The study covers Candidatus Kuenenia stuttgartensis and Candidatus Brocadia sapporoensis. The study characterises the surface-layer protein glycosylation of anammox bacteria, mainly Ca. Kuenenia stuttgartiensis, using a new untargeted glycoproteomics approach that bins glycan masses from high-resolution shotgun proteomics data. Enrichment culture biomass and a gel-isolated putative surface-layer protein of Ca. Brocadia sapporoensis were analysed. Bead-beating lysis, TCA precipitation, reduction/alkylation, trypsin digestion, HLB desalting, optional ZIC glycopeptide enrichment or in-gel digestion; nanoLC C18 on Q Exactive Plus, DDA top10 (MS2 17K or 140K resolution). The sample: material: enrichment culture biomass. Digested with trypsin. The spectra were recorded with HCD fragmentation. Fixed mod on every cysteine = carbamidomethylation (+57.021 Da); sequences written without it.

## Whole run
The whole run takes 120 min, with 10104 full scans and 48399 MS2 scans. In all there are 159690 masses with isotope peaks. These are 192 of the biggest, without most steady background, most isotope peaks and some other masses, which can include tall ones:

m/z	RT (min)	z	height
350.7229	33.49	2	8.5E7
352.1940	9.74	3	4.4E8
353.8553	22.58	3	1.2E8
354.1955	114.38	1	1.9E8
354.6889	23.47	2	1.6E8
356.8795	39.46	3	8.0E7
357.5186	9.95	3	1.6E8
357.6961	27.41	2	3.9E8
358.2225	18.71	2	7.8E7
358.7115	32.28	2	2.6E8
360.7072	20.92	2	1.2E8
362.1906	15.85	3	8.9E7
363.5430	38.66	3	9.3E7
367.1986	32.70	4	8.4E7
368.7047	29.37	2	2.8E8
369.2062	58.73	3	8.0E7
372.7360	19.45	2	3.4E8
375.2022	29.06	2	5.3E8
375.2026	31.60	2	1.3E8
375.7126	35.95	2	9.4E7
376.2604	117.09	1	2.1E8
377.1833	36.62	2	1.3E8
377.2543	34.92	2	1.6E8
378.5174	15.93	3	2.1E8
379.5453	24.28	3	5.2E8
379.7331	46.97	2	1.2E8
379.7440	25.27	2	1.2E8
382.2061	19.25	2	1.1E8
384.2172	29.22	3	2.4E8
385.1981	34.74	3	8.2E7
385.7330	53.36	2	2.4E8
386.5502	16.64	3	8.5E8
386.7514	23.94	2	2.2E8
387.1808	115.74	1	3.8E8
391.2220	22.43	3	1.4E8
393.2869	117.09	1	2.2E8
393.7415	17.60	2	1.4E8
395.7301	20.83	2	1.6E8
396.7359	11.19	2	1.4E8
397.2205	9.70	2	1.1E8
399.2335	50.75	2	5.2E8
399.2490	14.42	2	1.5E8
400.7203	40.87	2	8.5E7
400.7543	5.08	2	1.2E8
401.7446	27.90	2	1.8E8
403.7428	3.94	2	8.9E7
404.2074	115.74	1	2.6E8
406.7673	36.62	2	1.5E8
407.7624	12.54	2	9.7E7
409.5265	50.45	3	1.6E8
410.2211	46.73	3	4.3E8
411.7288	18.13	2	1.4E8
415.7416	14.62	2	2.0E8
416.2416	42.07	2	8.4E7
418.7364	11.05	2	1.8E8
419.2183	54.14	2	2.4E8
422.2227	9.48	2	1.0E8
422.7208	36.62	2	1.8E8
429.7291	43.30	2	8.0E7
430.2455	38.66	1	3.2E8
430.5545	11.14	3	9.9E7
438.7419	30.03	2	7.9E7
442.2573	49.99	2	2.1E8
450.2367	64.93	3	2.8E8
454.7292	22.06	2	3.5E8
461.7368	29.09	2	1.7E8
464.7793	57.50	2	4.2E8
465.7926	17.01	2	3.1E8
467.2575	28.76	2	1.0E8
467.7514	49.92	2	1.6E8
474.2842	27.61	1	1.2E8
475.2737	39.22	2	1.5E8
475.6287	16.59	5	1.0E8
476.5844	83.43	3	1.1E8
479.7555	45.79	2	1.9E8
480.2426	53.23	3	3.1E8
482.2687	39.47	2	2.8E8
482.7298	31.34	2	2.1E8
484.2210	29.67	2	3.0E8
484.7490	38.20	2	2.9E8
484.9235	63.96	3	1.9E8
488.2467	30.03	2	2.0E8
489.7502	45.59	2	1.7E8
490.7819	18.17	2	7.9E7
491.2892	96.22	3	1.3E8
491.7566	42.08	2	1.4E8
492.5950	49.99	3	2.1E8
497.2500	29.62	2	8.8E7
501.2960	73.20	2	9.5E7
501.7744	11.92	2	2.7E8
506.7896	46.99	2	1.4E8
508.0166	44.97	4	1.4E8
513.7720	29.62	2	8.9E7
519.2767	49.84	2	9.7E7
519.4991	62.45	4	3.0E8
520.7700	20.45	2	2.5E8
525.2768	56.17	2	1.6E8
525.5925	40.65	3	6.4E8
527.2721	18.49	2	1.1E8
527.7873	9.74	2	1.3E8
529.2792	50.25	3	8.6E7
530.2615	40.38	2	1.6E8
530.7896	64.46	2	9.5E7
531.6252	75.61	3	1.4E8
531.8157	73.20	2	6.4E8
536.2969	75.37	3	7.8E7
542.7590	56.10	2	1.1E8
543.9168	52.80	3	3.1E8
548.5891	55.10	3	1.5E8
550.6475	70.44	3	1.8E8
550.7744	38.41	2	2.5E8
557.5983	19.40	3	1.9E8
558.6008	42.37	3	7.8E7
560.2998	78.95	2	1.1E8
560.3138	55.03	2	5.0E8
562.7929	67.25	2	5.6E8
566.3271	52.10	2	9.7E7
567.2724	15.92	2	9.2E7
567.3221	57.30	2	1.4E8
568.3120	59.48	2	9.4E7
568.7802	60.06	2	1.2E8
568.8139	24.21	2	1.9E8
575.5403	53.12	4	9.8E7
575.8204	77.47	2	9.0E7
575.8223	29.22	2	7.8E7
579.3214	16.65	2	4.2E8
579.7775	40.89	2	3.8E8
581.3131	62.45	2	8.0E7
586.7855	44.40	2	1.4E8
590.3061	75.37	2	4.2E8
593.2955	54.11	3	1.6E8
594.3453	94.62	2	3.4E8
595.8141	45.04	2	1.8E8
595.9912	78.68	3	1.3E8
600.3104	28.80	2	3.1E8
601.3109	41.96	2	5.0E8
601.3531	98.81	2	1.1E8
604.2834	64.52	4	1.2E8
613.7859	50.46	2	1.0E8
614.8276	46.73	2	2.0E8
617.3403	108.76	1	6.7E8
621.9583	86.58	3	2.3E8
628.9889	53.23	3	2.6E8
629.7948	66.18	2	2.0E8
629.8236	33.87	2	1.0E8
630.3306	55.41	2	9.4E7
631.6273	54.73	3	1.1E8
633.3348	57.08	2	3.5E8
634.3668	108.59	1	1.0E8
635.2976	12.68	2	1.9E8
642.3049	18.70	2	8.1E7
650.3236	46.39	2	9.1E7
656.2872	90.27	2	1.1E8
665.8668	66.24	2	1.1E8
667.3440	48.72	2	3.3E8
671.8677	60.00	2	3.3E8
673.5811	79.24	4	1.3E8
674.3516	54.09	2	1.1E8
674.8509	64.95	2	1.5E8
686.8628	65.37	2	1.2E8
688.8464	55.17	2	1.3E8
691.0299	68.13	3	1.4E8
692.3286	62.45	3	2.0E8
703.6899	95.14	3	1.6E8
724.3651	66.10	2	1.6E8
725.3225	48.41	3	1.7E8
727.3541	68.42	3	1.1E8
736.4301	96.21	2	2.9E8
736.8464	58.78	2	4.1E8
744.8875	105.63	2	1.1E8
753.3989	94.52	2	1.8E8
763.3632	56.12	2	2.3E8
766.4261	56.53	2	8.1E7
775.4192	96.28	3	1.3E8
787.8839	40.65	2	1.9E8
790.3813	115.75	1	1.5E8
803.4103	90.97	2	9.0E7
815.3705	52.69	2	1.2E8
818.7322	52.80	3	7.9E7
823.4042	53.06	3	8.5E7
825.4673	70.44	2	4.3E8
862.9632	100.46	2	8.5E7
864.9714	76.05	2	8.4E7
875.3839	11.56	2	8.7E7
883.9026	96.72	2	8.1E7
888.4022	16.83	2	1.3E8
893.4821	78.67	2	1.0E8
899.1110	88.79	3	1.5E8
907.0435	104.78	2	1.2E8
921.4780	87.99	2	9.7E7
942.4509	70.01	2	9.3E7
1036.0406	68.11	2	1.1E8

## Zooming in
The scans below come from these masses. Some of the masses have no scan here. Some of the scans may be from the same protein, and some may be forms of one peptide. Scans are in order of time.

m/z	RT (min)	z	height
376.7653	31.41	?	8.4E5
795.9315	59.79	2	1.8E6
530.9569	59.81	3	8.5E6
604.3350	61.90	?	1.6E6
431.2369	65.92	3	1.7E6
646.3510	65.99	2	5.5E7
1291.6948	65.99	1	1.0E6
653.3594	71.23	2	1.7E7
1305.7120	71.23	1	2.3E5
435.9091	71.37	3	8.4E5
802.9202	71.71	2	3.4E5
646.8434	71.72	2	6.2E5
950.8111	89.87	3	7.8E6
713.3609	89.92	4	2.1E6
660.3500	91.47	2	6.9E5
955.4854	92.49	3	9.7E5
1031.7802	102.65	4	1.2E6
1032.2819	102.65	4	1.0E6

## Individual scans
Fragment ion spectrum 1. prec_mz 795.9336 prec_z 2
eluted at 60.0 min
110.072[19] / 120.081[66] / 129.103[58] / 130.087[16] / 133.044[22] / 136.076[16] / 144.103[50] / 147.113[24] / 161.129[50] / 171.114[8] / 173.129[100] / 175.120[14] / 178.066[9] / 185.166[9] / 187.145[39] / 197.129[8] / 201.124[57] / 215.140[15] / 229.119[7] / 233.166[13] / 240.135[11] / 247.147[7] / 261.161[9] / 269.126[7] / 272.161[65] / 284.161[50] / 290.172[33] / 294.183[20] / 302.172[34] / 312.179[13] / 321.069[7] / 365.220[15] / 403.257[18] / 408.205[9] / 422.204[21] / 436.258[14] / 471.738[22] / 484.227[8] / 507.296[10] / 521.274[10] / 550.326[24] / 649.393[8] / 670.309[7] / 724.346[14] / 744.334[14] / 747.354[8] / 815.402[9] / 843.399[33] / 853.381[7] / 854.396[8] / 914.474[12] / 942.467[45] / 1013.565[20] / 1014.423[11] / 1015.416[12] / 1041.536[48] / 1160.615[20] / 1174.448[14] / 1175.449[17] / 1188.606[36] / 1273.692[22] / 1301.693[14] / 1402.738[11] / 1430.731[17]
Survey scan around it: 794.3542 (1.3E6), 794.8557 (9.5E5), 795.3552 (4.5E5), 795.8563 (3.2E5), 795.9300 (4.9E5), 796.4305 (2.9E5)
Marked peaks:
m/z 120.081: immonium F
m/z 129.103: y1-H2O
m/z 130.087: y1-NH3
m/z 147.113: y1
m/z 269.126: b2-NH3
m/z 272.161: y2-H2O
m/z 290.172: y2
m/z 403.257: y3
m/z 422.204: b7++
m/z 471.738: b8++
m/z 521.274: b9++
m/z 550.326: y4
m/z 649.393: y5
m/z 744.334: b6
m/z 815.402: a7
m/z 843.399: b7
m/z 914.474: a8
m/z 942.467: b8
m/z 1041.536: b9
m/z 1160.615: a10
m/z 1188.606: b10
m/z 1273.692: a11
m/z 1301.693: b11
Putative peptide: ERTNENVVVFLE[+14.0157]K (confidence 85%)
Protein: Rhamnogalacturonan lyase domain-containing protein (kustd1699, Q1PZD9, Kuenenia stuttgartiensis)

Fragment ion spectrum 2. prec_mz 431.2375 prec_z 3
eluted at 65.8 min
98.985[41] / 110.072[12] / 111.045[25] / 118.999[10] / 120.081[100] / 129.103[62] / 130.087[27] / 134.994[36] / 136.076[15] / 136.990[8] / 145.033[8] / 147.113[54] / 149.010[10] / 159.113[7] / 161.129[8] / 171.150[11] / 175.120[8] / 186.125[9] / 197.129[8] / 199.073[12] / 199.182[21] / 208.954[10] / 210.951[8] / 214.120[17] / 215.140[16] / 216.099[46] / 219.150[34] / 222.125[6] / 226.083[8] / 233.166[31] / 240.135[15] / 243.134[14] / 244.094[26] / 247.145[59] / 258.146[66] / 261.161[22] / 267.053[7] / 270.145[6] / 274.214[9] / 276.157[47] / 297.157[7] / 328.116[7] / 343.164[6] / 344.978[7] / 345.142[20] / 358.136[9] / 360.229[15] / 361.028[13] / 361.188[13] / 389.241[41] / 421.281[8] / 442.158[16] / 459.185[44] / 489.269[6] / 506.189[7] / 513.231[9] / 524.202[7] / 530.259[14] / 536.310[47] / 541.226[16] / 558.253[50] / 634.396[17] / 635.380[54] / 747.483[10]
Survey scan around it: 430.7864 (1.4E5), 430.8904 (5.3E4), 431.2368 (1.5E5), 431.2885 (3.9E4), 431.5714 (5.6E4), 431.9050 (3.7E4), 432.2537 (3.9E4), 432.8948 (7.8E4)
Marked peaks:
m/z 120.081: immonium F
m/z 129.103: y1-H2O
m/z 130.087: y1-NH3
m/z 147.113: y1
m/z 186.125: int. NV-CO
m/z 199.073: b2-NH3
m/z 214.120: int. NV
m/z 215.140: int. LE-CO
m/z 216.099: b2
m/z 219.150: int. VF-CO
m/z 226.083: int. NE-H2O
m/z 233.166: int. FL-CO
m/z 243.134: int. LE
m/z 244.094: int. NE
m/z 247.145: int. VF
m/z 258.146: y2-H2O
m/z 261.161: int. FL
m/z 276.157: y2
m/z 328.116: b3-NH3
m/z 343.164: int. ENV
m/z 345.142: b3
m/z 358.136: int. NEN
m/z 360.229: int. VFL
m/z 389.241: y3
m/z 442.158: b4-NH3
m/z 459.185: b4
m/z 489.269: int. VFLE
m/z 530.259: a5
m/z 536.310: y4
m/z 541.226: b5-NH3
m/z 558.253: b5
m/z 635.380: y5
Putative peptide: TNENVVVFLEK (confidence 99%)
Protein: Rhamnogalacturonan lyase domain-containing protein (kustd1699, Q1PZD9, Kuenenia stuttgartiensis)

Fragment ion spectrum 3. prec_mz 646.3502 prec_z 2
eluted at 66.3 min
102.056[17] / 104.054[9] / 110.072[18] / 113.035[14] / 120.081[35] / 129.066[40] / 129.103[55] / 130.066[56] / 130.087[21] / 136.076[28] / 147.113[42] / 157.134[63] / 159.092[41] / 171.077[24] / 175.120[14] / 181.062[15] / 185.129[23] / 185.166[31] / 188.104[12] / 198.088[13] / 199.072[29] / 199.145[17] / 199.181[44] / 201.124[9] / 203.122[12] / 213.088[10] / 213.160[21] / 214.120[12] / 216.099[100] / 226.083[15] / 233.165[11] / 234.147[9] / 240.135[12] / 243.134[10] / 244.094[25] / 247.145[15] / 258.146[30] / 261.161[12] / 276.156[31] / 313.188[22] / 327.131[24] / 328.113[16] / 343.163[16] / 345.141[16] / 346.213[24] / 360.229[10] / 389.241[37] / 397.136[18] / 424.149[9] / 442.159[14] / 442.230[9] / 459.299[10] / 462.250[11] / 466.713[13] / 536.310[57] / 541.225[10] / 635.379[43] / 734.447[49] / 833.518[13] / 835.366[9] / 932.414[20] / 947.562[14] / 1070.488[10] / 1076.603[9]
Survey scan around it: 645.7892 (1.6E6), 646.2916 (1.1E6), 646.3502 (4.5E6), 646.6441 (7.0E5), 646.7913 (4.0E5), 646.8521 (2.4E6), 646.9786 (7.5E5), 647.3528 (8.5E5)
The same neutral mass as scan 2, in a different charge state. Recurring here: scan 2's b2, b3, y1, y2, y3, y4 and y5.
Marked peaks:
m/z 102.056: immonium E
m/z 120.081: immonium F
m/z 129.103: y1-H2O
m/z 130.087: y1-NH3
m/z 147.113: y1
m/z 188.104: a2
m/z 198.088: b2-H2O
m/z 199.072: b2-NH3
m/z 199.145: int. VV
m/z 214.120: int. NV
m/z 216.099: b2
m/z 226.083: int. NE-H2O
m/z 233.165: int. FL-CO
m/z 243.134: int. LE
m/z 244.094: int. NE
m/z 247.145: int. VF
m/z 258.146: y2-H2O
m/z 261.161: int. FL
m/z 276.156: y2
m/z 313.188: int. NVV
m/z 327.131: b3-H2O
m/z 328.113: b3-NH3
m/z 343.163: int. ENV
m/z 345.141: b3
m/z 346.213: int. VVF
m/z 360.229: int. VFL
m/z 389.241: y3
m/z 442.159: b4-NH3
m/z 442.230: int. ENVV
m/z 459.299: int. VVFL
m/z 536.310: y4
m/z 541.225: b5-NH3
m/z 635.379: y5
m/z 734.447: y6
m/z 833.518: y7
m/z 947.562: y8
m/z 1076.603: y9
Putative peptide: TNENVVVFLEK (confidence 99%)
Protein: Rhamnogalacturonan lyase domain-containing protein (kustd1699, Q1PZD9, Kuenenia stuttgartiensis)

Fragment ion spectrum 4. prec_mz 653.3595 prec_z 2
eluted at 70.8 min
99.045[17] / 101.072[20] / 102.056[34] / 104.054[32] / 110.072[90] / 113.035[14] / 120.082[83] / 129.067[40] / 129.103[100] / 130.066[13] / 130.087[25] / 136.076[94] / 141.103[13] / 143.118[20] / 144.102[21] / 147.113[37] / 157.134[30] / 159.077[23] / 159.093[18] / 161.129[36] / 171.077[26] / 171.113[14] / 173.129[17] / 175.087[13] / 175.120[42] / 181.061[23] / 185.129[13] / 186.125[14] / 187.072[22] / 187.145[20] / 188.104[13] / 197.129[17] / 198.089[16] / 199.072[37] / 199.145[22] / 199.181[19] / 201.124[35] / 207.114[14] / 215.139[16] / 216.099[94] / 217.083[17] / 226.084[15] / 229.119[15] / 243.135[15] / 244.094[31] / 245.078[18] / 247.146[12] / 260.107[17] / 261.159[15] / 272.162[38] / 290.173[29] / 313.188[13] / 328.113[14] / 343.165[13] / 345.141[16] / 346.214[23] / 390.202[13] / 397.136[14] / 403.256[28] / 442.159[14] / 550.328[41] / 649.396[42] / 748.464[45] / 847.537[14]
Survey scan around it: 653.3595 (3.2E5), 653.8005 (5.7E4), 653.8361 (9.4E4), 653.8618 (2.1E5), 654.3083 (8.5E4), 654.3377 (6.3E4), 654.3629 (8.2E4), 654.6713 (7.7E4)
Compared with scan 2, this peptide measures about 14.01 Da heavier. The peaks in common include that scan's b2, b3 and y1. Shifted by that mass: that scan's y2 to 290.173, y3 to 403.256, y4 to 550.328, y5 to 649.396.
Marked peaks:
m/z 102.056: immonium E
m/z 120.082: immonium F
m/z 129.103: y1-H2O
m/z 130.087: y1-NH3
m/z 147.113: y1
m/z 188.104: a2
m/z 198.089: b2-H2O
m/z 199.072: b2-NH3
m/z 216.099: b2
m/z 272.162: y2-H2O
m/z 290.173: y2
m/z 313.188: int. NVV
m/z 328.113: b3-NH3
m/z 343.165: int. ENV
m/z 345.141: b3
m/z 346.214: int. VVF
m/z 403.256: y3
m/z 442.159: b4-NH3
m/z 550.328: y4
m/z 649.396: y5
m/z 748.464: y6
m/z 847.537: y7
Putative peptide: TNENVVVFLE[+14.0157]K (confidence 85%)
Protein: Rhamnogalacturonan lyase domain-containing protein (kustd1699, Q1PZD9, Kuenenia stuttgartiensis)

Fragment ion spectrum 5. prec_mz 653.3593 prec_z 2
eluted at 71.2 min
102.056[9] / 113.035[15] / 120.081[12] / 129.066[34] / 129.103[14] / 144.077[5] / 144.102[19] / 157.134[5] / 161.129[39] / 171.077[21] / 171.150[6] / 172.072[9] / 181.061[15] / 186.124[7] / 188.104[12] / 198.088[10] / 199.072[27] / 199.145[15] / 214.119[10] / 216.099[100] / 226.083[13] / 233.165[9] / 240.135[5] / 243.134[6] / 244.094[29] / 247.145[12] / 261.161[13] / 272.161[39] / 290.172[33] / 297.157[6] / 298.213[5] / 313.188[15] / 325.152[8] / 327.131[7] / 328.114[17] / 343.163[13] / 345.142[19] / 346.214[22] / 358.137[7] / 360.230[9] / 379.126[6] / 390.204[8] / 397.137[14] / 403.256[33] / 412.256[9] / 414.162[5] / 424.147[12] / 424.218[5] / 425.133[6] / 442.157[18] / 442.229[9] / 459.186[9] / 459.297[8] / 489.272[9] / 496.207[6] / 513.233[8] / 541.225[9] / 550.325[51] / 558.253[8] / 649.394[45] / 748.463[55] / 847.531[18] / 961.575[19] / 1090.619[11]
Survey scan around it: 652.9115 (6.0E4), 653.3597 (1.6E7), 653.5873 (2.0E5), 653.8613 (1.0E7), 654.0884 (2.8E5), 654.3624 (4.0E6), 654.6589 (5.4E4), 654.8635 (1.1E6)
The same precursor as scan 4 and at about the same time. A modification may sit on another residue here, which would move the fragments between the two sites. Shared peaks include scan 4's b2, b3, y2, y3, y4, y5, y6 and y7.
Marked peaks:
m/z 102.056: immonium E
m/z 120.081: immonium F
m/z 144.102: y1-NH3
m/z 161.129: y1
m/z 171.150: int. VV-CO
m/z 186.124: int. NV-CO
m/z 188.104: a2
m/z 198.088: b2-H2O
m/z 199.072: b2-NH3
m/z 199.145: int. VV
m/z 214.119: int. NV
m/z 216.099: b2
m/z 226.083: int. NE-H2O
m/z 233.165: int. FL-CO
m/z 243.134: int. LE
m/z 244.094: int. NE
m/z 247.145: int. VF
m/z 261.161: int. FL
m/z 272.161: y2-H2O
m/z 290.172: y2
m/z 298.213: int. VVV
m/z 313.188: int. NVV
m/z 325.152: int. ENV-H2O
m/z 327.131: b3-H2O
m/z 328.114: b3-NH3
m/z 343.163: int. ENV
m/z 345.142: b3
m/z 346.214: int. VVF
m/z 358.137: int. NEN
m/z 360.230: int. VFL
m/z 390.204: int. FLE
m/z 403.256: y3
m/z 412.256: int. NVVV
m/z 442.157: b4-NH3
m/z 442.229: int. ENVV
m/z 459.186: b4
m/z 459.297: int. VVFL
m/z 489.272: int. VFLE
m/z 541.225: b5-NH3
m/z 550.325: y4
m/z 558.253: b5
m/z 649.394: y5
m/z 748.463: y6
m/z 847.531: y7
m/z 961.575: y8
m/z 1090.619: y9
Putative peptide: TNENVVVFLEK[+14.0157] (confidence 55%); alternatively TNENVVVFLE[+14.0157]K (confidence 35%)
The fragments leave the site open.
Protein: Rhamnogalacturonan lyase domain-containing protein (kustd1699, Q1PZD9, Kuenenia stuttgartiensis)

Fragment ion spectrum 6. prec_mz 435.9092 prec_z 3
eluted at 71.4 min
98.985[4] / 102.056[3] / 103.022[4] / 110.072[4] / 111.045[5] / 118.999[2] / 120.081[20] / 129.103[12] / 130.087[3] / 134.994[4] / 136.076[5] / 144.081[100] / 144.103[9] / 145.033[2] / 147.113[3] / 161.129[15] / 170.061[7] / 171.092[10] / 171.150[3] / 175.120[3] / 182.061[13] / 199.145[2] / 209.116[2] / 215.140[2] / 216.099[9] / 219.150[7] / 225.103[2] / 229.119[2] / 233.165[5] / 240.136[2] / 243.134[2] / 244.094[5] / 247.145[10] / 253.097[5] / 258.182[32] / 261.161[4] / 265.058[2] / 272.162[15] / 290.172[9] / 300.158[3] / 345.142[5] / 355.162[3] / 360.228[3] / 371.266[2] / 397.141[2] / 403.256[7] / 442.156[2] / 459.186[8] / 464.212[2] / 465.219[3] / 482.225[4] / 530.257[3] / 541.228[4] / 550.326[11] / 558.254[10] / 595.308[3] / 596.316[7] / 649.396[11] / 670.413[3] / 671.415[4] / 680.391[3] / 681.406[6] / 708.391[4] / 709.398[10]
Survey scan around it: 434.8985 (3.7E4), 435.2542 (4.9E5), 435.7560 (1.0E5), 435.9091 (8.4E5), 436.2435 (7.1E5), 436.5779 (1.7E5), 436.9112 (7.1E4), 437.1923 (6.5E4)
Same neutral mass as scan 4, in a different charge state. Recurring here: scan 4's b2, b3, y1, y2, y3, y4 and y5.
Marked peaks:
m/z 102.056: immonium E
m/z 120.081: immonium F
m/z 129.103: y1-H2O
m/z 130.087: y1-NH3
m/z 147.113: y1
m/z 216.099: b2
m/z 272.162: y2-H2O
m/z 290.172: y2
m/z 345.142: b3
m/z 360.228: int. VFL
m/z 403.256: y3
m/z 442.156: b4-NH3
m/z 459.186: b4
m/z 530.257: a5
m/z 541.228: b5-NH3
m/z 550.326: y4
m/z 558.254: b5
m/z 649.396: y5
Putative peptide: TNENVVVFLE[+14.0157]K (confidence 90%)
Protein: Rhamnogalacturonan lyase domain-containing protein (kustd1699, Q1PZD9, Kuenenia stuttgartiensis)

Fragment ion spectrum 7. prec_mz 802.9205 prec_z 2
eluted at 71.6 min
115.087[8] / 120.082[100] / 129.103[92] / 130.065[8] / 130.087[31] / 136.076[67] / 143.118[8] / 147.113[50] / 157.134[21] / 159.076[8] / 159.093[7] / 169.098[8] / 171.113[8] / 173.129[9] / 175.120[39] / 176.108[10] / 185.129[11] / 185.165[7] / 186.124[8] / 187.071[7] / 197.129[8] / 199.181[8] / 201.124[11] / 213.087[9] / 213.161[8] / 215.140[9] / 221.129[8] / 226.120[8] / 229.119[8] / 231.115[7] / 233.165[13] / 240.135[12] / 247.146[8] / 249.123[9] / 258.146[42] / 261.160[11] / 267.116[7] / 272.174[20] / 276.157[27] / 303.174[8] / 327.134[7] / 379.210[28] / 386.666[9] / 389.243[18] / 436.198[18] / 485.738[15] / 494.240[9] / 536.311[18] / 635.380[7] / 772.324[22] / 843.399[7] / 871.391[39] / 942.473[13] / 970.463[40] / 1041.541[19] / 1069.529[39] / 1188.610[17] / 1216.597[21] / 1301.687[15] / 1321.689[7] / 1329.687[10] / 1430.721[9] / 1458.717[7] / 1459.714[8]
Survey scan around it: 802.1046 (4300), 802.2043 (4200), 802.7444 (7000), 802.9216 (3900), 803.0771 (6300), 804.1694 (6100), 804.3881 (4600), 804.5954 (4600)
Marked peaks:
m/z 120.082: immonium F
m/z 129.103: y1-H2O
m/z 130.087: y1-NH3
m/z 147.113: y1
m/z 233.165: int. FL-CO
m/z 247.146: int. VF
m/z 258.146: y2-H2O
m/z 261.160: int. FL
m/z 276.157: y2
m/z 386.666: b6++
m/z 389.243: y3
m/z 436.198: b7++
m/z 485.738: b8++
m/z 536.311: y4
m/z 635.380: y5
m/z 772.324: b6
m/z 843.399: a7
m/z 871.391: b7
m/z 942.473: a8
m/z 970.463: b8
m/z 1041.541: a9
m/z 1069.529: b9
m/z 1188.610: a10
m/z 1216.597: b10
m/z 1301.687: y11-H2O
m/z 1329.687: b11
m/z 1458.717: b12
m/z 1459.714: b12 isotope
Putative peptide: ERT[+27.9949]NENVVVFLEK (confidence 45%); alternatively [+27.9949]-ERTNENVVVFLEK (confidence 35%)
The fragments leave the site open.
Protein: Rhamnogalacturonan lyase domain-containing protein (kustd1699, Q1PZD9, Kuenenia stuttgartiensis)

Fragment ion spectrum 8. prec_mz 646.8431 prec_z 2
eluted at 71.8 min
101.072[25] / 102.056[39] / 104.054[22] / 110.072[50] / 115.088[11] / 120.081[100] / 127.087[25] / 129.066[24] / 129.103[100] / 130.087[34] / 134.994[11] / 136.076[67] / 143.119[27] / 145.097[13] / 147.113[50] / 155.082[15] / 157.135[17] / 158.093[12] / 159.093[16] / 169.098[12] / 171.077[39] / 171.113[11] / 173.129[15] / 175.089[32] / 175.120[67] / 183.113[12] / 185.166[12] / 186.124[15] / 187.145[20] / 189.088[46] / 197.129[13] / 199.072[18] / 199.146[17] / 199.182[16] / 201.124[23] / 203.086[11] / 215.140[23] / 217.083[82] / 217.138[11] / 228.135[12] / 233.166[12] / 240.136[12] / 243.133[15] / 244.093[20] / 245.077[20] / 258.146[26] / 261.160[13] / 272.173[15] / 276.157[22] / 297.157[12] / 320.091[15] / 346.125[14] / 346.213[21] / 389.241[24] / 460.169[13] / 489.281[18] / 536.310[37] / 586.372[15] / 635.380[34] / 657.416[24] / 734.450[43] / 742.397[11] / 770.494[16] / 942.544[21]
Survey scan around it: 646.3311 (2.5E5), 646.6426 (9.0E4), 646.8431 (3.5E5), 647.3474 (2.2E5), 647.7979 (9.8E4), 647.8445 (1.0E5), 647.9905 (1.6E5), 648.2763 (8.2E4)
Compared with scan 2, the neutral mass is about 0.98 Da heavier. Shared peaks include scan 2's y1, y2, y3, y4 and y5. Shifted by that mass: that scan's b2 to 217.083, b3 to 346.125, b4 to 460.169.
Marked peaks:
m/z 102.056: immonium E
m/z 120.081: immonium F
m/z 129.103: y1-H2O
m/z 130.087: y1-NH3
m/z 147.113: y1
m/z 189.088: a2
m/z 199.072: b2-H2O
m/z 217.083: b2
m/z 258.146: y2-H2O
m/z 276.157: y2
m/z 346.125: b3
m/z 346.213: int. VVF
m/z 389.241: y3
m/z 460.169: b4
m/z 536.310: y4
m/z 635.380: y5
m/z 734.450: y6
Putative peptide: TN[+0.9840]ENVVVFLEK (confidence 99%)
Protein: Rhamnogalacturonan lyase domain-containing protein (kustd1699, Q1PZD9, Kuenenia stuttgartiensis)

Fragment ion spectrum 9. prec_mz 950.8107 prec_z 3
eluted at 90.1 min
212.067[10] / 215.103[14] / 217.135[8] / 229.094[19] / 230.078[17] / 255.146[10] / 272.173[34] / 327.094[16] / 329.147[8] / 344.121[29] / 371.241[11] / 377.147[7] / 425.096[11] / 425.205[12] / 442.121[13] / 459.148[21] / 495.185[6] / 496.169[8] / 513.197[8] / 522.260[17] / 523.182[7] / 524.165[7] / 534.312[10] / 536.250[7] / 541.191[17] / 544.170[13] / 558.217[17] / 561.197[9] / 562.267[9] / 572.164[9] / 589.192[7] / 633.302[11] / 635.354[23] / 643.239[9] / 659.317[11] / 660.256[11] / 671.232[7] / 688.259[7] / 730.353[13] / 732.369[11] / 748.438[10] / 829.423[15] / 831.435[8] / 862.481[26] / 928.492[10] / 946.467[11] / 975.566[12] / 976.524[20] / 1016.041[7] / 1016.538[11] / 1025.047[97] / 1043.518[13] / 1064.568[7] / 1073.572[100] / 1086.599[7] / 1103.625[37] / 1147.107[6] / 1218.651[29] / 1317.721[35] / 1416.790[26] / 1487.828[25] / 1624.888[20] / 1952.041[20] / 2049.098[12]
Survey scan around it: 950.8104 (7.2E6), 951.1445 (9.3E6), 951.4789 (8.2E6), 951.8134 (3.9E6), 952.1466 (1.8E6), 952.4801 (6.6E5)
Marked peaks:
m/z 215.103: b2
m/z 229.094: int. NN
m/z 230.078: int. DN
m/z 255.146: y2-NH3
m/z 272.173: y2
m/z 329.147: b3
m/z 344.121: int. DNN
m/z 371.241: y3
m/z 377.147: int. NDF
m/z 425.205: int. PPTE
m/z 459.148: int. DNND
m/z 522.260: int. PPPTE
m/z 536.250: int. PTEHA
m/z 541.191: b5-NH3
m/z 558.217: b5
m/z 562.267: int. PPTEH
m/z 633.302: int. PPTEHA
m/z 635.354: y5
m/z 659.317: int. PPPTEH
m/z 688.259: b6-NH3
m/z 748.438: y6
m/z 862.481: y7
m/z 975.566: y8
m/z 976.524: y17++
m/z 1016.041: y18-H2O++
m/z 1016.538: y18-NH3++
m/z 1025.047: y18++
m/z 1064.568: y19-H2O++
m/z 1073.572: y19++
m/z 1086.599: y9-NH3
m/z 1103.625: y9
m/z 1147.107: y20++
m/z 1218.651: y10
m/z 1317.721: y11
m/z 1416.790: y12
m/z 1487.828: y13
m/z 1624.888: y14
m/z 1952.041: y17
m/z 2049.098: y18
Putative peptide: VDNNDFPPPTEHAVVDQLNLTYVPR (confidence 99%)
Protein: Rhamnogalacturonan lyase domain-containing protein (kustd1699, Q1PZD9, Kuenenia stuttgartiensis)

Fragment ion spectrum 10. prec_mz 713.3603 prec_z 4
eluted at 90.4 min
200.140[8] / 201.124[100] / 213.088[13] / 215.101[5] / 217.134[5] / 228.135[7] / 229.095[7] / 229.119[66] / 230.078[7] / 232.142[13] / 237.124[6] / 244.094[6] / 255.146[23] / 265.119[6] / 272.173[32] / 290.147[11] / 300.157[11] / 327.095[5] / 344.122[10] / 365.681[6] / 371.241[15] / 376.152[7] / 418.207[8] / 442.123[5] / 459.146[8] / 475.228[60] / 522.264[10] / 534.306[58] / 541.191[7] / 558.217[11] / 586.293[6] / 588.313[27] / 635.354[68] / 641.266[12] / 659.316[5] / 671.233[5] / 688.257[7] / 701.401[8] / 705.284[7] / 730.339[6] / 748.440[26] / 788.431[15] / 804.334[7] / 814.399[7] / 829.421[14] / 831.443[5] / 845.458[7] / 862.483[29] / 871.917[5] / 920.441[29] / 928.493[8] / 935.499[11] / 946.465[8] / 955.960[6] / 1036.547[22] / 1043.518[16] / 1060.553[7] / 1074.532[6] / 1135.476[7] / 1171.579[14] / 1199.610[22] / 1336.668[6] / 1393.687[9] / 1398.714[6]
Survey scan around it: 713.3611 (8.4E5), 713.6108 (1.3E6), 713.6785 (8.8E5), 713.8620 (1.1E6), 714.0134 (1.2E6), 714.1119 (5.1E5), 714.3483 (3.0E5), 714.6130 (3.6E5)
The same neutral mass as scan 9, in a different charge state and at about the same time. The peaks in common include scan 9's b2, b5, y2, y3, y5, y6 and y7.
Marked peaks:
m/z 215.101: b2
m/z 255.146: y2-NH3
m/z 272.173: y2
m/z 344.122: int. DNN
m/z 371.241: y3
m/z 459.146: int. DNND
m/z 534.306: y4
m/z 541.191: b5-NH3
m/z 558.217: b5
m/z 635.354: y5
m/z 659.316: int. PPPTEH
m/z 688.257: b6-NH3
m/z 705.284: b6
m/z 748.440: y6
m/z 845.458: y7-NH3
m/z 862.483: y7
Putative peptide: VDNNDFPPPTEHAVVDQLNLTYVPR (confidence 90%)
Protein: Rhamnogalacturonan lyase domain-containing protein (kustd1699, Q1PZD9, Kuenenia stuttgartiensis)
Looks chimeric with: DLAPDYAGHYTFSLIGGEGR, charge 3, m/z 713.68; its peaks: b2 229.119, y2 232.142, b3 300.157, y4 418.207, y5 475.228, y6 588.313, y7 701.401, y8 788.431, y9 935.499, y10 1036.547, y11 1199.610, y12 1336.668, y13 1393.687

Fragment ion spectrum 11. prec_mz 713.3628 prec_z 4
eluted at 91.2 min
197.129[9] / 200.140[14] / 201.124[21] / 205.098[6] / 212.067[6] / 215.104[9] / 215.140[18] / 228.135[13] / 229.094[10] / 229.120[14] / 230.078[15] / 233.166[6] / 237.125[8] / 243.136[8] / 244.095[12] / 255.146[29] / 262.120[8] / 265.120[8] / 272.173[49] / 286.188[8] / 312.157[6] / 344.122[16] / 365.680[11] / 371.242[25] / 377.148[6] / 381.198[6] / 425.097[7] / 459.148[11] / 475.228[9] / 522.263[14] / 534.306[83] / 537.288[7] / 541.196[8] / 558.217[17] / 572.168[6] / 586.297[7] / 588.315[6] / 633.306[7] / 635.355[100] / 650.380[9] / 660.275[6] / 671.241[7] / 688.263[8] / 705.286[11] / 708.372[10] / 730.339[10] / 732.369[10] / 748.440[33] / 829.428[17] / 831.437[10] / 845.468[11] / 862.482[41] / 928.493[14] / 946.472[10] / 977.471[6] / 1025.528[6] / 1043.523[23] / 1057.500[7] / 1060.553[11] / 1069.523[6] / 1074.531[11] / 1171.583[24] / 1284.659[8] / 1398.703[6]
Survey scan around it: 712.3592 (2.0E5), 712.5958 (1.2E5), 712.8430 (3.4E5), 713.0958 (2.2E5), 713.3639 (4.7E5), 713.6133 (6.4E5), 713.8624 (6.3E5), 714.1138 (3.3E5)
The same precursor as scan 10. Shared peaks include scan 10's b5, b6, y2, y3, y4, y5, y6 and y7.
Marked peaks:
m/z 197.129: int. VP
m/z 200.140: int. LN-CO
m/z 215.104: b2
m/z 215.140: int. LT
m/z 228.135: int. LN
m/z 229.094: int. NN
m/z 230.078: int. DN
m/z 237.125: int. TY-CO
m/z 244.095: int. DQ
m/z 255.146: y2-NH3
m/z 265.120: int. TY
m/z 272.173: y2
m/z 344.122: int. DNN
m/z 371.242: y3
m/z 377.148: int. NDF
m/z 459.148: int. DNND
m/z 534.306: y4
m/z 541.196: b5-NH3
m/z 558.217: b5
m/z 633.306: int. PPTEHA
m/z 635.355: y5
m/z 688.263: b6-NH3
m/z 705.286: b6
m/z 748.440: y6
m/z 862.482: y7
Putative peptide: VDNNDFPPPTEHAVVDQLNLTYVPR (confidence 90%)
Protein: Rhamnogalacturonan lyase domain-containing protein (kustd1699, Q1PZD9, Kuenenia stuttgartiensis)

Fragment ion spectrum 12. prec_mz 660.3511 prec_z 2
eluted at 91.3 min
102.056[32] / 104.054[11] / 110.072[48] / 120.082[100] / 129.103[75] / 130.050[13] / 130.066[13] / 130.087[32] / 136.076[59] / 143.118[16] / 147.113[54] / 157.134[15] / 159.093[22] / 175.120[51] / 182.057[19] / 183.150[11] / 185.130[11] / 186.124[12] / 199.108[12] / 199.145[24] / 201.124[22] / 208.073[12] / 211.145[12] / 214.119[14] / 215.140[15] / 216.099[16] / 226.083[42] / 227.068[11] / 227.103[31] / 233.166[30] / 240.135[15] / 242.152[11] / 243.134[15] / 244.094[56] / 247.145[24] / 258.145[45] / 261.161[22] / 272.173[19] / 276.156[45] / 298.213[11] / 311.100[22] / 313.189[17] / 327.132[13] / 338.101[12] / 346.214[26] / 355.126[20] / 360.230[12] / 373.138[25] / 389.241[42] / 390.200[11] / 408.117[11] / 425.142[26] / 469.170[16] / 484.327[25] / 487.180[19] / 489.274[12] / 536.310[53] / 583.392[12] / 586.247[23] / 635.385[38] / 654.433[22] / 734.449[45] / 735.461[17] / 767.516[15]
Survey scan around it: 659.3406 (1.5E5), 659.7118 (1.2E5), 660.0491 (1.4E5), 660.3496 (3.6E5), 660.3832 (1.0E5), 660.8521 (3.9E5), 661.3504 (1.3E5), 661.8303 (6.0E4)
Against scan 2, this peptide measures about 28.00 Da heavier. The peaks in common include that scan's y1, y2, y3, y4 and y5. Moved by the same mass: that scan's b2 to 244.094, b3 to 373.138, b4 to 487.180, b5 to 586.247.
Marked peaks:
m/z 102.056: a1
m/z 120.082: immonium F
m/z 129.103: y1-H2O
m/z 130.050: b1
m/z 130.087: y1-NH3
m/z 147.113: y1
m/z 186.124: int. NV-CO
m/z 199.145: int. VV
m/z 214.119: int. NV
m/z 215.140: int. LE-CO
m/z 216.099: a2
m/z 226.083: b2-H2O
m/z 227.068: b2-NH3
m/z 233.166: int. FL-CO
m/z 243.134: int. LE
m/z 244.094: b2
m/z 247.145: int. VF
m/z 258.145: y2-H2O
m/z 261.161: int. FL
m/z 276.156: y2
m/z 298.213: int. VVV
m/z 313.189: int. NVV
m/z 346.214: int. VVF
m/z 355.126: b3-H2O
m/z 360.230: int. VFL
m/z 373.138: b3
m/z 389.241: y3
m/z 469.170: b4-H2O
m/z 487.180: b4
m/z 489.274: int. VFLE
m/z 536.310: y4
m/z 586.247: b5
m/z 635.385: y5
m/z 734.449: y6
Putative peptide: [+27.9949]-TNENVVVFLEK (confidence 90%)
Protein: Rhamnogalacturonan lyase domain-containing protein (kustd1699, Q1PZD9, Kuenenia stuttgartiensis)

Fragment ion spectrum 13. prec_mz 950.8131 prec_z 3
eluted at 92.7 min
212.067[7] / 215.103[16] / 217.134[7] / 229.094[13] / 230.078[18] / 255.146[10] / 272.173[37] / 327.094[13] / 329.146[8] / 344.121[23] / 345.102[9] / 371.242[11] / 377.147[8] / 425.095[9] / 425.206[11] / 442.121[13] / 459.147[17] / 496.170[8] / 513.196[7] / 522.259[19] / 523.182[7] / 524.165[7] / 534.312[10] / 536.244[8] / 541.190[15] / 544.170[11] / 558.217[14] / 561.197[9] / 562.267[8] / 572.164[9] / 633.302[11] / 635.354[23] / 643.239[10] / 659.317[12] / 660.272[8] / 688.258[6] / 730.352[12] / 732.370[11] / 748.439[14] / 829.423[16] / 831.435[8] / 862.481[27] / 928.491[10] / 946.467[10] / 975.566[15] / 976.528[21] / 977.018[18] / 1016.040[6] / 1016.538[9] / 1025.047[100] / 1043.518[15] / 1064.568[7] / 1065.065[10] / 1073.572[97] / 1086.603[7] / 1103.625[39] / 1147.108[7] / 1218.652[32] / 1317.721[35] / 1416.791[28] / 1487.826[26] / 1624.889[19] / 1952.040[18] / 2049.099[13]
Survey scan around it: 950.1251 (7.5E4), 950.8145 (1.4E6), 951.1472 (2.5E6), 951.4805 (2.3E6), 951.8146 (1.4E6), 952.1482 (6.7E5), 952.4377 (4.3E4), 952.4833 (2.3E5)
The same neutral mass as scan 11, in a different charge state. The peaks in common include that scan's b2, b5, y2, y3, y5, y6 and y7.
Marked peaks:
m/z 215.103: b2
m/z 229.094: int. NN
m/z 230.078: int. DN
m/z 255.146: y2-NH3
m/z 272.173: y2
m/z 329.146: b3
m/z 344.121: int. DNN
m/z 371.242: y3
m/z 377.147: int. NDF
m/z 425.206: int. PPTE
m/z 459.147: int. DNND
m/z 522.259: int. PPPTE
m/z 541.190: b5-NH3
m/z 558.217: b5
m/z 562.267: int. PPTEH
m/z 633.302: int. PPTEHA
m/z 635.354: y5
m/z 659.317: int. PPPTEH
m/z 688.258: b6-NH3
m/z 748.439: y6
m/z 862.481: y7
m/z 975.566: y8
m/z 976.528: y17++
m/z 1016.040: y18-H2O++
m/z 1016.538: y18-NH3++
m/z 1025.047: y18++
m/z 1064.568: y19-H2O++
m/z 1065.065: y19-NH3++
m/z 1073.572: y19++
m/z 1086.603: y9-NH3
m/z 1103.625: y9
m/z 1147.108: y20++
m/z 1218.652: y10
m/z 1317.721: y11
m/z 1416.791: y12
m/z 1487.826: y13
m/z 1624.889: y14
m/z 1952.040: y17
m/z 2049.099: y18
Putative peptide: VDNNDFPPPTEHAVVDQLNLTYVPR (confidence 99%)
Protein: Rhamnogalacturonan lyase domain-containing protein (kustd1699, Q1PZD9, Kuenenia stuttgartiensis)

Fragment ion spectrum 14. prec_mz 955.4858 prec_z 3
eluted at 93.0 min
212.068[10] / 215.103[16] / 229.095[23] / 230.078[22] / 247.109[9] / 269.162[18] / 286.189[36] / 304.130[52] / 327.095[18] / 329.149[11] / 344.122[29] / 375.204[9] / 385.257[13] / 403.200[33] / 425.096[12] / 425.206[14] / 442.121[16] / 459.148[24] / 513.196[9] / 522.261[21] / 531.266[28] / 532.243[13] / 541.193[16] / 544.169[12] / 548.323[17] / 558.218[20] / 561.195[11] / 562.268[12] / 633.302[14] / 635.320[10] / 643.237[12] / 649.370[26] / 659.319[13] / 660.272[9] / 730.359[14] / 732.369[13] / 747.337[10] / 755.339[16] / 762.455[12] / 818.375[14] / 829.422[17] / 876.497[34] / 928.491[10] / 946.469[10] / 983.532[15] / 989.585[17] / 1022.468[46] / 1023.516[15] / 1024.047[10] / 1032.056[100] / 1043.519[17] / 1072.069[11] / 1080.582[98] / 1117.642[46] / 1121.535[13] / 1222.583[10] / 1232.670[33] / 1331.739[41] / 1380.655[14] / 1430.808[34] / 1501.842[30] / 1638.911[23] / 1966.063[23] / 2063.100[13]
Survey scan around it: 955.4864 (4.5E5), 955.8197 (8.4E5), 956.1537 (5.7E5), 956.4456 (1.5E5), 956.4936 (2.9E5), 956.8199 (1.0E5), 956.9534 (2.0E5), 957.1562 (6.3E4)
Against scan 11, this peptide measures about 14.01 Da heavier. Recurring here: scan 11's b2 and b5. Shifted by that mass: scan 11's y2 to 286.189, y3 to 385.257, y4 to 548.323, y5 to 649.370, y6 to 762.455.
Marked peaks:
m/z 215.103: b2
m/z 229.095: int. NN
m/z 230.078: int. DN
m/z 269.162: y2-NH3
m/z 286.189: y2
m/z 329.149: b3
m/z 344.122: int. DNN
m/z 385.257: y3
m/z 425.206: int. PPTE
m/z 459.148: int. DNND
m/z 522.261: int. PPPTE
m/z 541.193: b5-NH3
m/z 548.323: y4
m/z 558.218: b5
m/z 562.268: int. PPTEH
m/z 633.302: int. PPTEHA
m/z 635.320: int. PTEHAV
m/z 649.370: y5
m/z 659.319: int. PPPTEH
m/z 762.455: y6
m/z 876.497: y7
m/z 983.532: y17++
m/z 989.585: y8
m/z 1032.056: y18++
m/z 1072.069: y19-NH3++
m/z 1080.582: y19++
m/z 1117.642: y9
m/z 1232.670: y10
m/z 1331.739: y11
m/z 1430.808: y12
m/z 1501.842: y13
m/z 1638.911: y14
m/z 1966.063: y17
m/z 2063.100: y18
Putative peptide: VDNNDFPPPTEHAVVDQLNLTYVPR[+14.0157] (confidence 90%)
Protein: Rhamnogalacturonan lyase domain-containing protein (kustd1699, Q1PZD9, Kuenenia stuttgartiensis)

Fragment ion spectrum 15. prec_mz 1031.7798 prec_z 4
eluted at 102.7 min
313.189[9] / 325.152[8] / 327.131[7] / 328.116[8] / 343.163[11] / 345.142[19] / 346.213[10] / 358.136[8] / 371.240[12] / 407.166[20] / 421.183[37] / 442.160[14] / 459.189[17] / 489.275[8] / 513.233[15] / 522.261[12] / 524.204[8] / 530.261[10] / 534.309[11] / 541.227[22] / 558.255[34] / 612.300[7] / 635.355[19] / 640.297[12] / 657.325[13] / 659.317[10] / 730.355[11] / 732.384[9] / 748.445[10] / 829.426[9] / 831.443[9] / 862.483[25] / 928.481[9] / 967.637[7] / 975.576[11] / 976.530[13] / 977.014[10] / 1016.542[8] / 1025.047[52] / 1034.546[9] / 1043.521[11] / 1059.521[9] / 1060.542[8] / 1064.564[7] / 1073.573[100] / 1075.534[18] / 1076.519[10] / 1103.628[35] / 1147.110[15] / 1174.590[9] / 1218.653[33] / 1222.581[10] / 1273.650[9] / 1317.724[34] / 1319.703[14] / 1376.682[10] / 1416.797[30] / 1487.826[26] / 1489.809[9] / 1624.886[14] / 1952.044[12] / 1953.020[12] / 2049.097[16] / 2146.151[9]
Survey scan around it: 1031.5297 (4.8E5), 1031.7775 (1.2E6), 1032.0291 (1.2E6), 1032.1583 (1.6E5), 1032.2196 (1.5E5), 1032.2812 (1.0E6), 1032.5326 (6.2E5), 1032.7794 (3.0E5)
Marked peaks:
m/z 313.189: int. NVV
m/z 325.152: int. ENV-H2O
m/z 327.131: b3-H2O
m/z 328.116: b3-NH3
m/z 343.163: int. ENV
m/z 345.142: b3
m/z 346.213: int. VVF
m/z 358.136: int. NEN
m/z 371.240: y3
m/z 442.160: b4-NH3
m/z 459.189: b4
m/z 489.275: int. VFLE
m/z 522.261: int. PPPTE
m/z 530.261: a5
m/z 534.309: y4
m/z 541.227: b5-NH3
m/z 558.255: b5
m/z 635.355: y5
m/z 640.297: b6-NH3
m/z 657.325: b6
m/z 659.317: int. PPPTEH
m/z 748.445: y6
m/z 862.483: y7
m/z 975.576: y8
m/z 976.530: y17++
m/z 1016.542: b9
m/z 1025.047: y18++
m/z 1064.564: y19-H2O++
m/z 1073.573: y19++
m/z 1103.628: y9
m/z 1147.110: y20++
m/z 1218.653: y10
m/z 1317.724: y11
m/z 1416.797: y12
m/z 1487.826: y13
m/z 1624.886: y14
m/z 1952.044: y17
m/z 2049.097: y18
m/z 2146.151: y19
Putative peptide: TNENVVVFLEKVDNNDFPPPTEHAVVDQLNLTYVPR via the M+1 peak (confidence 55%); alternatively TNENVVVFLEKVDN[+0.9840]NDFPPPTEHAVVDQLNLTYVPR (confidence 25%); alternatively TNENVVVFLEKVDNN[+0.9840]DFPPPTEHAVVDQLNLTYVPR (confidence 20%)
Deamidation and a 13C precursor both add about 1 Da.
Protein: Rhamnogalacturonan lyase domain-containing protein (kustd1699, Q1PZD9, Kuenenia stuttgartiensis)

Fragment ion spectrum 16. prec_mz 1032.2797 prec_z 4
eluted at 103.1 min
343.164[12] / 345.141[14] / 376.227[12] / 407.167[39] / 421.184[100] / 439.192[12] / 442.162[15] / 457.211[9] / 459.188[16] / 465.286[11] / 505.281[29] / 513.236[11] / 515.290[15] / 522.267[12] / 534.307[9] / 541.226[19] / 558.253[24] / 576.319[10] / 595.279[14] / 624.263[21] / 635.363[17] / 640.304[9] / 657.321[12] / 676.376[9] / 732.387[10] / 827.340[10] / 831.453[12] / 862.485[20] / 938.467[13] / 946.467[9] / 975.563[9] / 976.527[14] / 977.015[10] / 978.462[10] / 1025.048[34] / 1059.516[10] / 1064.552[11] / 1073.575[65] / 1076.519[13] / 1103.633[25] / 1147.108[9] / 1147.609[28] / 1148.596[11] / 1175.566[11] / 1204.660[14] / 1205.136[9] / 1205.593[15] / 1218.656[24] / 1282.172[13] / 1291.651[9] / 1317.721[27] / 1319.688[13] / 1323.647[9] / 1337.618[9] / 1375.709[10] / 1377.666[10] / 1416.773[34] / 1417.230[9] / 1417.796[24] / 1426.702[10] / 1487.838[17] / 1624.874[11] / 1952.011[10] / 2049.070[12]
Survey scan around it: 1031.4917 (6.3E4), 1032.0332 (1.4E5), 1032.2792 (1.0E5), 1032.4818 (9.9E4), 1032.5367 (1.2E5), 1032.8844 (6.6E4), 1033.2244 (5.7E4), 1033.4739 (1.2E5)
Marked peaks:
m/z 343.164: int. ENV
m/z 345.141: b3
m/z 442.162: b4-NH3
m/z 457.211: int. DFPP
m/z 459.188: b4
m/z 534.307: y4
m/z 541.226: b5-NH3
m/z 558.253: b5
m/z 635.363: y5
m/z 640.304: b6-NH3
m/z 657.321: b6
m/z 862.485: y7
m/z 975.563: y8
m/z 976.527: y17++
m/z 1025.048: y18++
m/z 1064.552: y19-H2O++
m/z 1073.575: y19++
m/z 1103.633: y9
m/z 1147.108: y20++
m/z 1147.609: y20++ isotope
m/z 1218.656: y10
m/z 1317.721: y11
m/z 1416.773: y12
m/z 1487.838: y13
m/z 1624.874: y14
m/z 1952.011: y17
m/z 2049.070: y18
Putative peptide: TNENVVVFLEKVDNNDFPPPTEHAVVDQLNLTYVPR via the M+3 peak (confidence 50%); alternatively TNENVVVFLEKVDN[+0.9840]NDFPPPTEHAVVDQLNLTYVPR via the M+2 peak (confidence 25%); alternatively TNENVVVFLEKVDNN[+0.9840]DFPPPTEHAVVDQLNLTYVPR via the M+2 peak (confidence 20%)
Deamidation and a 13C precursor both add about 1 Da.
Protein: Rhamnogalacturonan lyase domain-containing protein (kustd1699, Q1PZD9, Kuenenia stuttgartiensis)

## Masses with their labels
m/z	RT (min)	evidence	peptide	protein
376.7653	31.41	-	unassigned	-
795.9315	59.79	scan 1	ERTNENVVVFLE[+14.0157]K	Rhamnogalacturonan lyase domain-containing protein (Q1PZD9)
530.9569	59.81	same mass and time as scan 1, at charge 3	ERTNENVVVFLE[+14.0157]K	Rhamnogalacturonan lyase domain-containing protein (Q1PZD9)
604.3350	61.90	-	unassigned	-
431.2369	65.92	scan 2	TNENVVVFLEK	Rhamnogalacturonan lyase domain-containing protein (Q1PZD9)
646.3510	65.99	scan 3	TNENVVVFLEK	Rhamnogalacturonan lyase domain-containing protein (Q1PZD9)
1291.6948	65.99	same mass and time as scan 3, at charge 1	TNENVVVFLEK	Rhamnogalacturonan lyase domain-containing protein (Q1PZD9)
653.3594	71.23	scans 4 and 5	TNENVVVFLE[+14.0157]K	Rhamnogalacturonan lyase domain-containing protein (Q1PZD9)
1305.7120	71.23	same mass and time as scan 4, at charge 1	TNENVVVFLE[+14.0157]K	Rhamnogalacturonan lyase domain-containing protein (Q1PZD9)
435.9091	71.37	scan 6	TNENVVVFLE[+14.0157]K	Rhamnogalacturonan lyase domain-containing protein (Q1PZD9)
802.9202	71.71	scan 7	ERT[+27.9949]NENVVVFLEK (site uncertain)	Rhamnogalacturonan lyase domain-containing protein (Q1PZD9)
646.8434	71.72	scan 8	TN[+0.9840]ENVVVFLEK	Rhamnogalacturonan lyase domain-containing protein (Q1PZD9)
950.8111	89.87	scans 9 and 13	VDNNDFPPPTEHAVVDQLNLTYVPR	Rhamnogalacturonan lyase domain-containing protein (Q1PZD9)
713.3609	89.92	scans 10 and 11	VDNNDFPPPTEHAVVDQLNLTYVPR	Rhamnogalacturonan lyase domain-containing protein (Q1PZD9)
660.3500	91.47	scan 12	[+27.9949]-TNENVVVFLEK	Rhamnogalacturonan lyase domain-containing protein (Q1PZD9)
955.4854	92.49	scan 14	VDNNDFPPPTEHAVVDQLNLTYVPR[+14.0157]	Rhamnogalacturonan lyase domain-containing protein (Q1PZD9)
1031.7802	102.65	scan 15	TNENVVVFLEKVDNNDFPPPTEHAVVDQLNLTYVPR via the M+1 peak (uncertain)	Rhamnogalacturonan lyase domain-containing protein (Q1PZD9)
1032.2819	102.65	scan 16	TNENVVVFLEKVDNNDFPPPTEHAVVDQLNLTYVPR via the M+3 peak (uncertain)	Rhamnogalacturonan lyase domain-containing protein (Q1PZD9)

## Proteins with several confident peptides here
- Scans 1, 2, 3, 4, 5, 6, 7, 8, 9, 10, 11, 12, 13, 14, 15 and 16: 4 peptides of Rhamnogalacturonan lyase domain-containing protein (kustd1699, Q1PZD9, Kuenenia stuttgartiensis). These scans cover residues 98-135 of its 263 residues.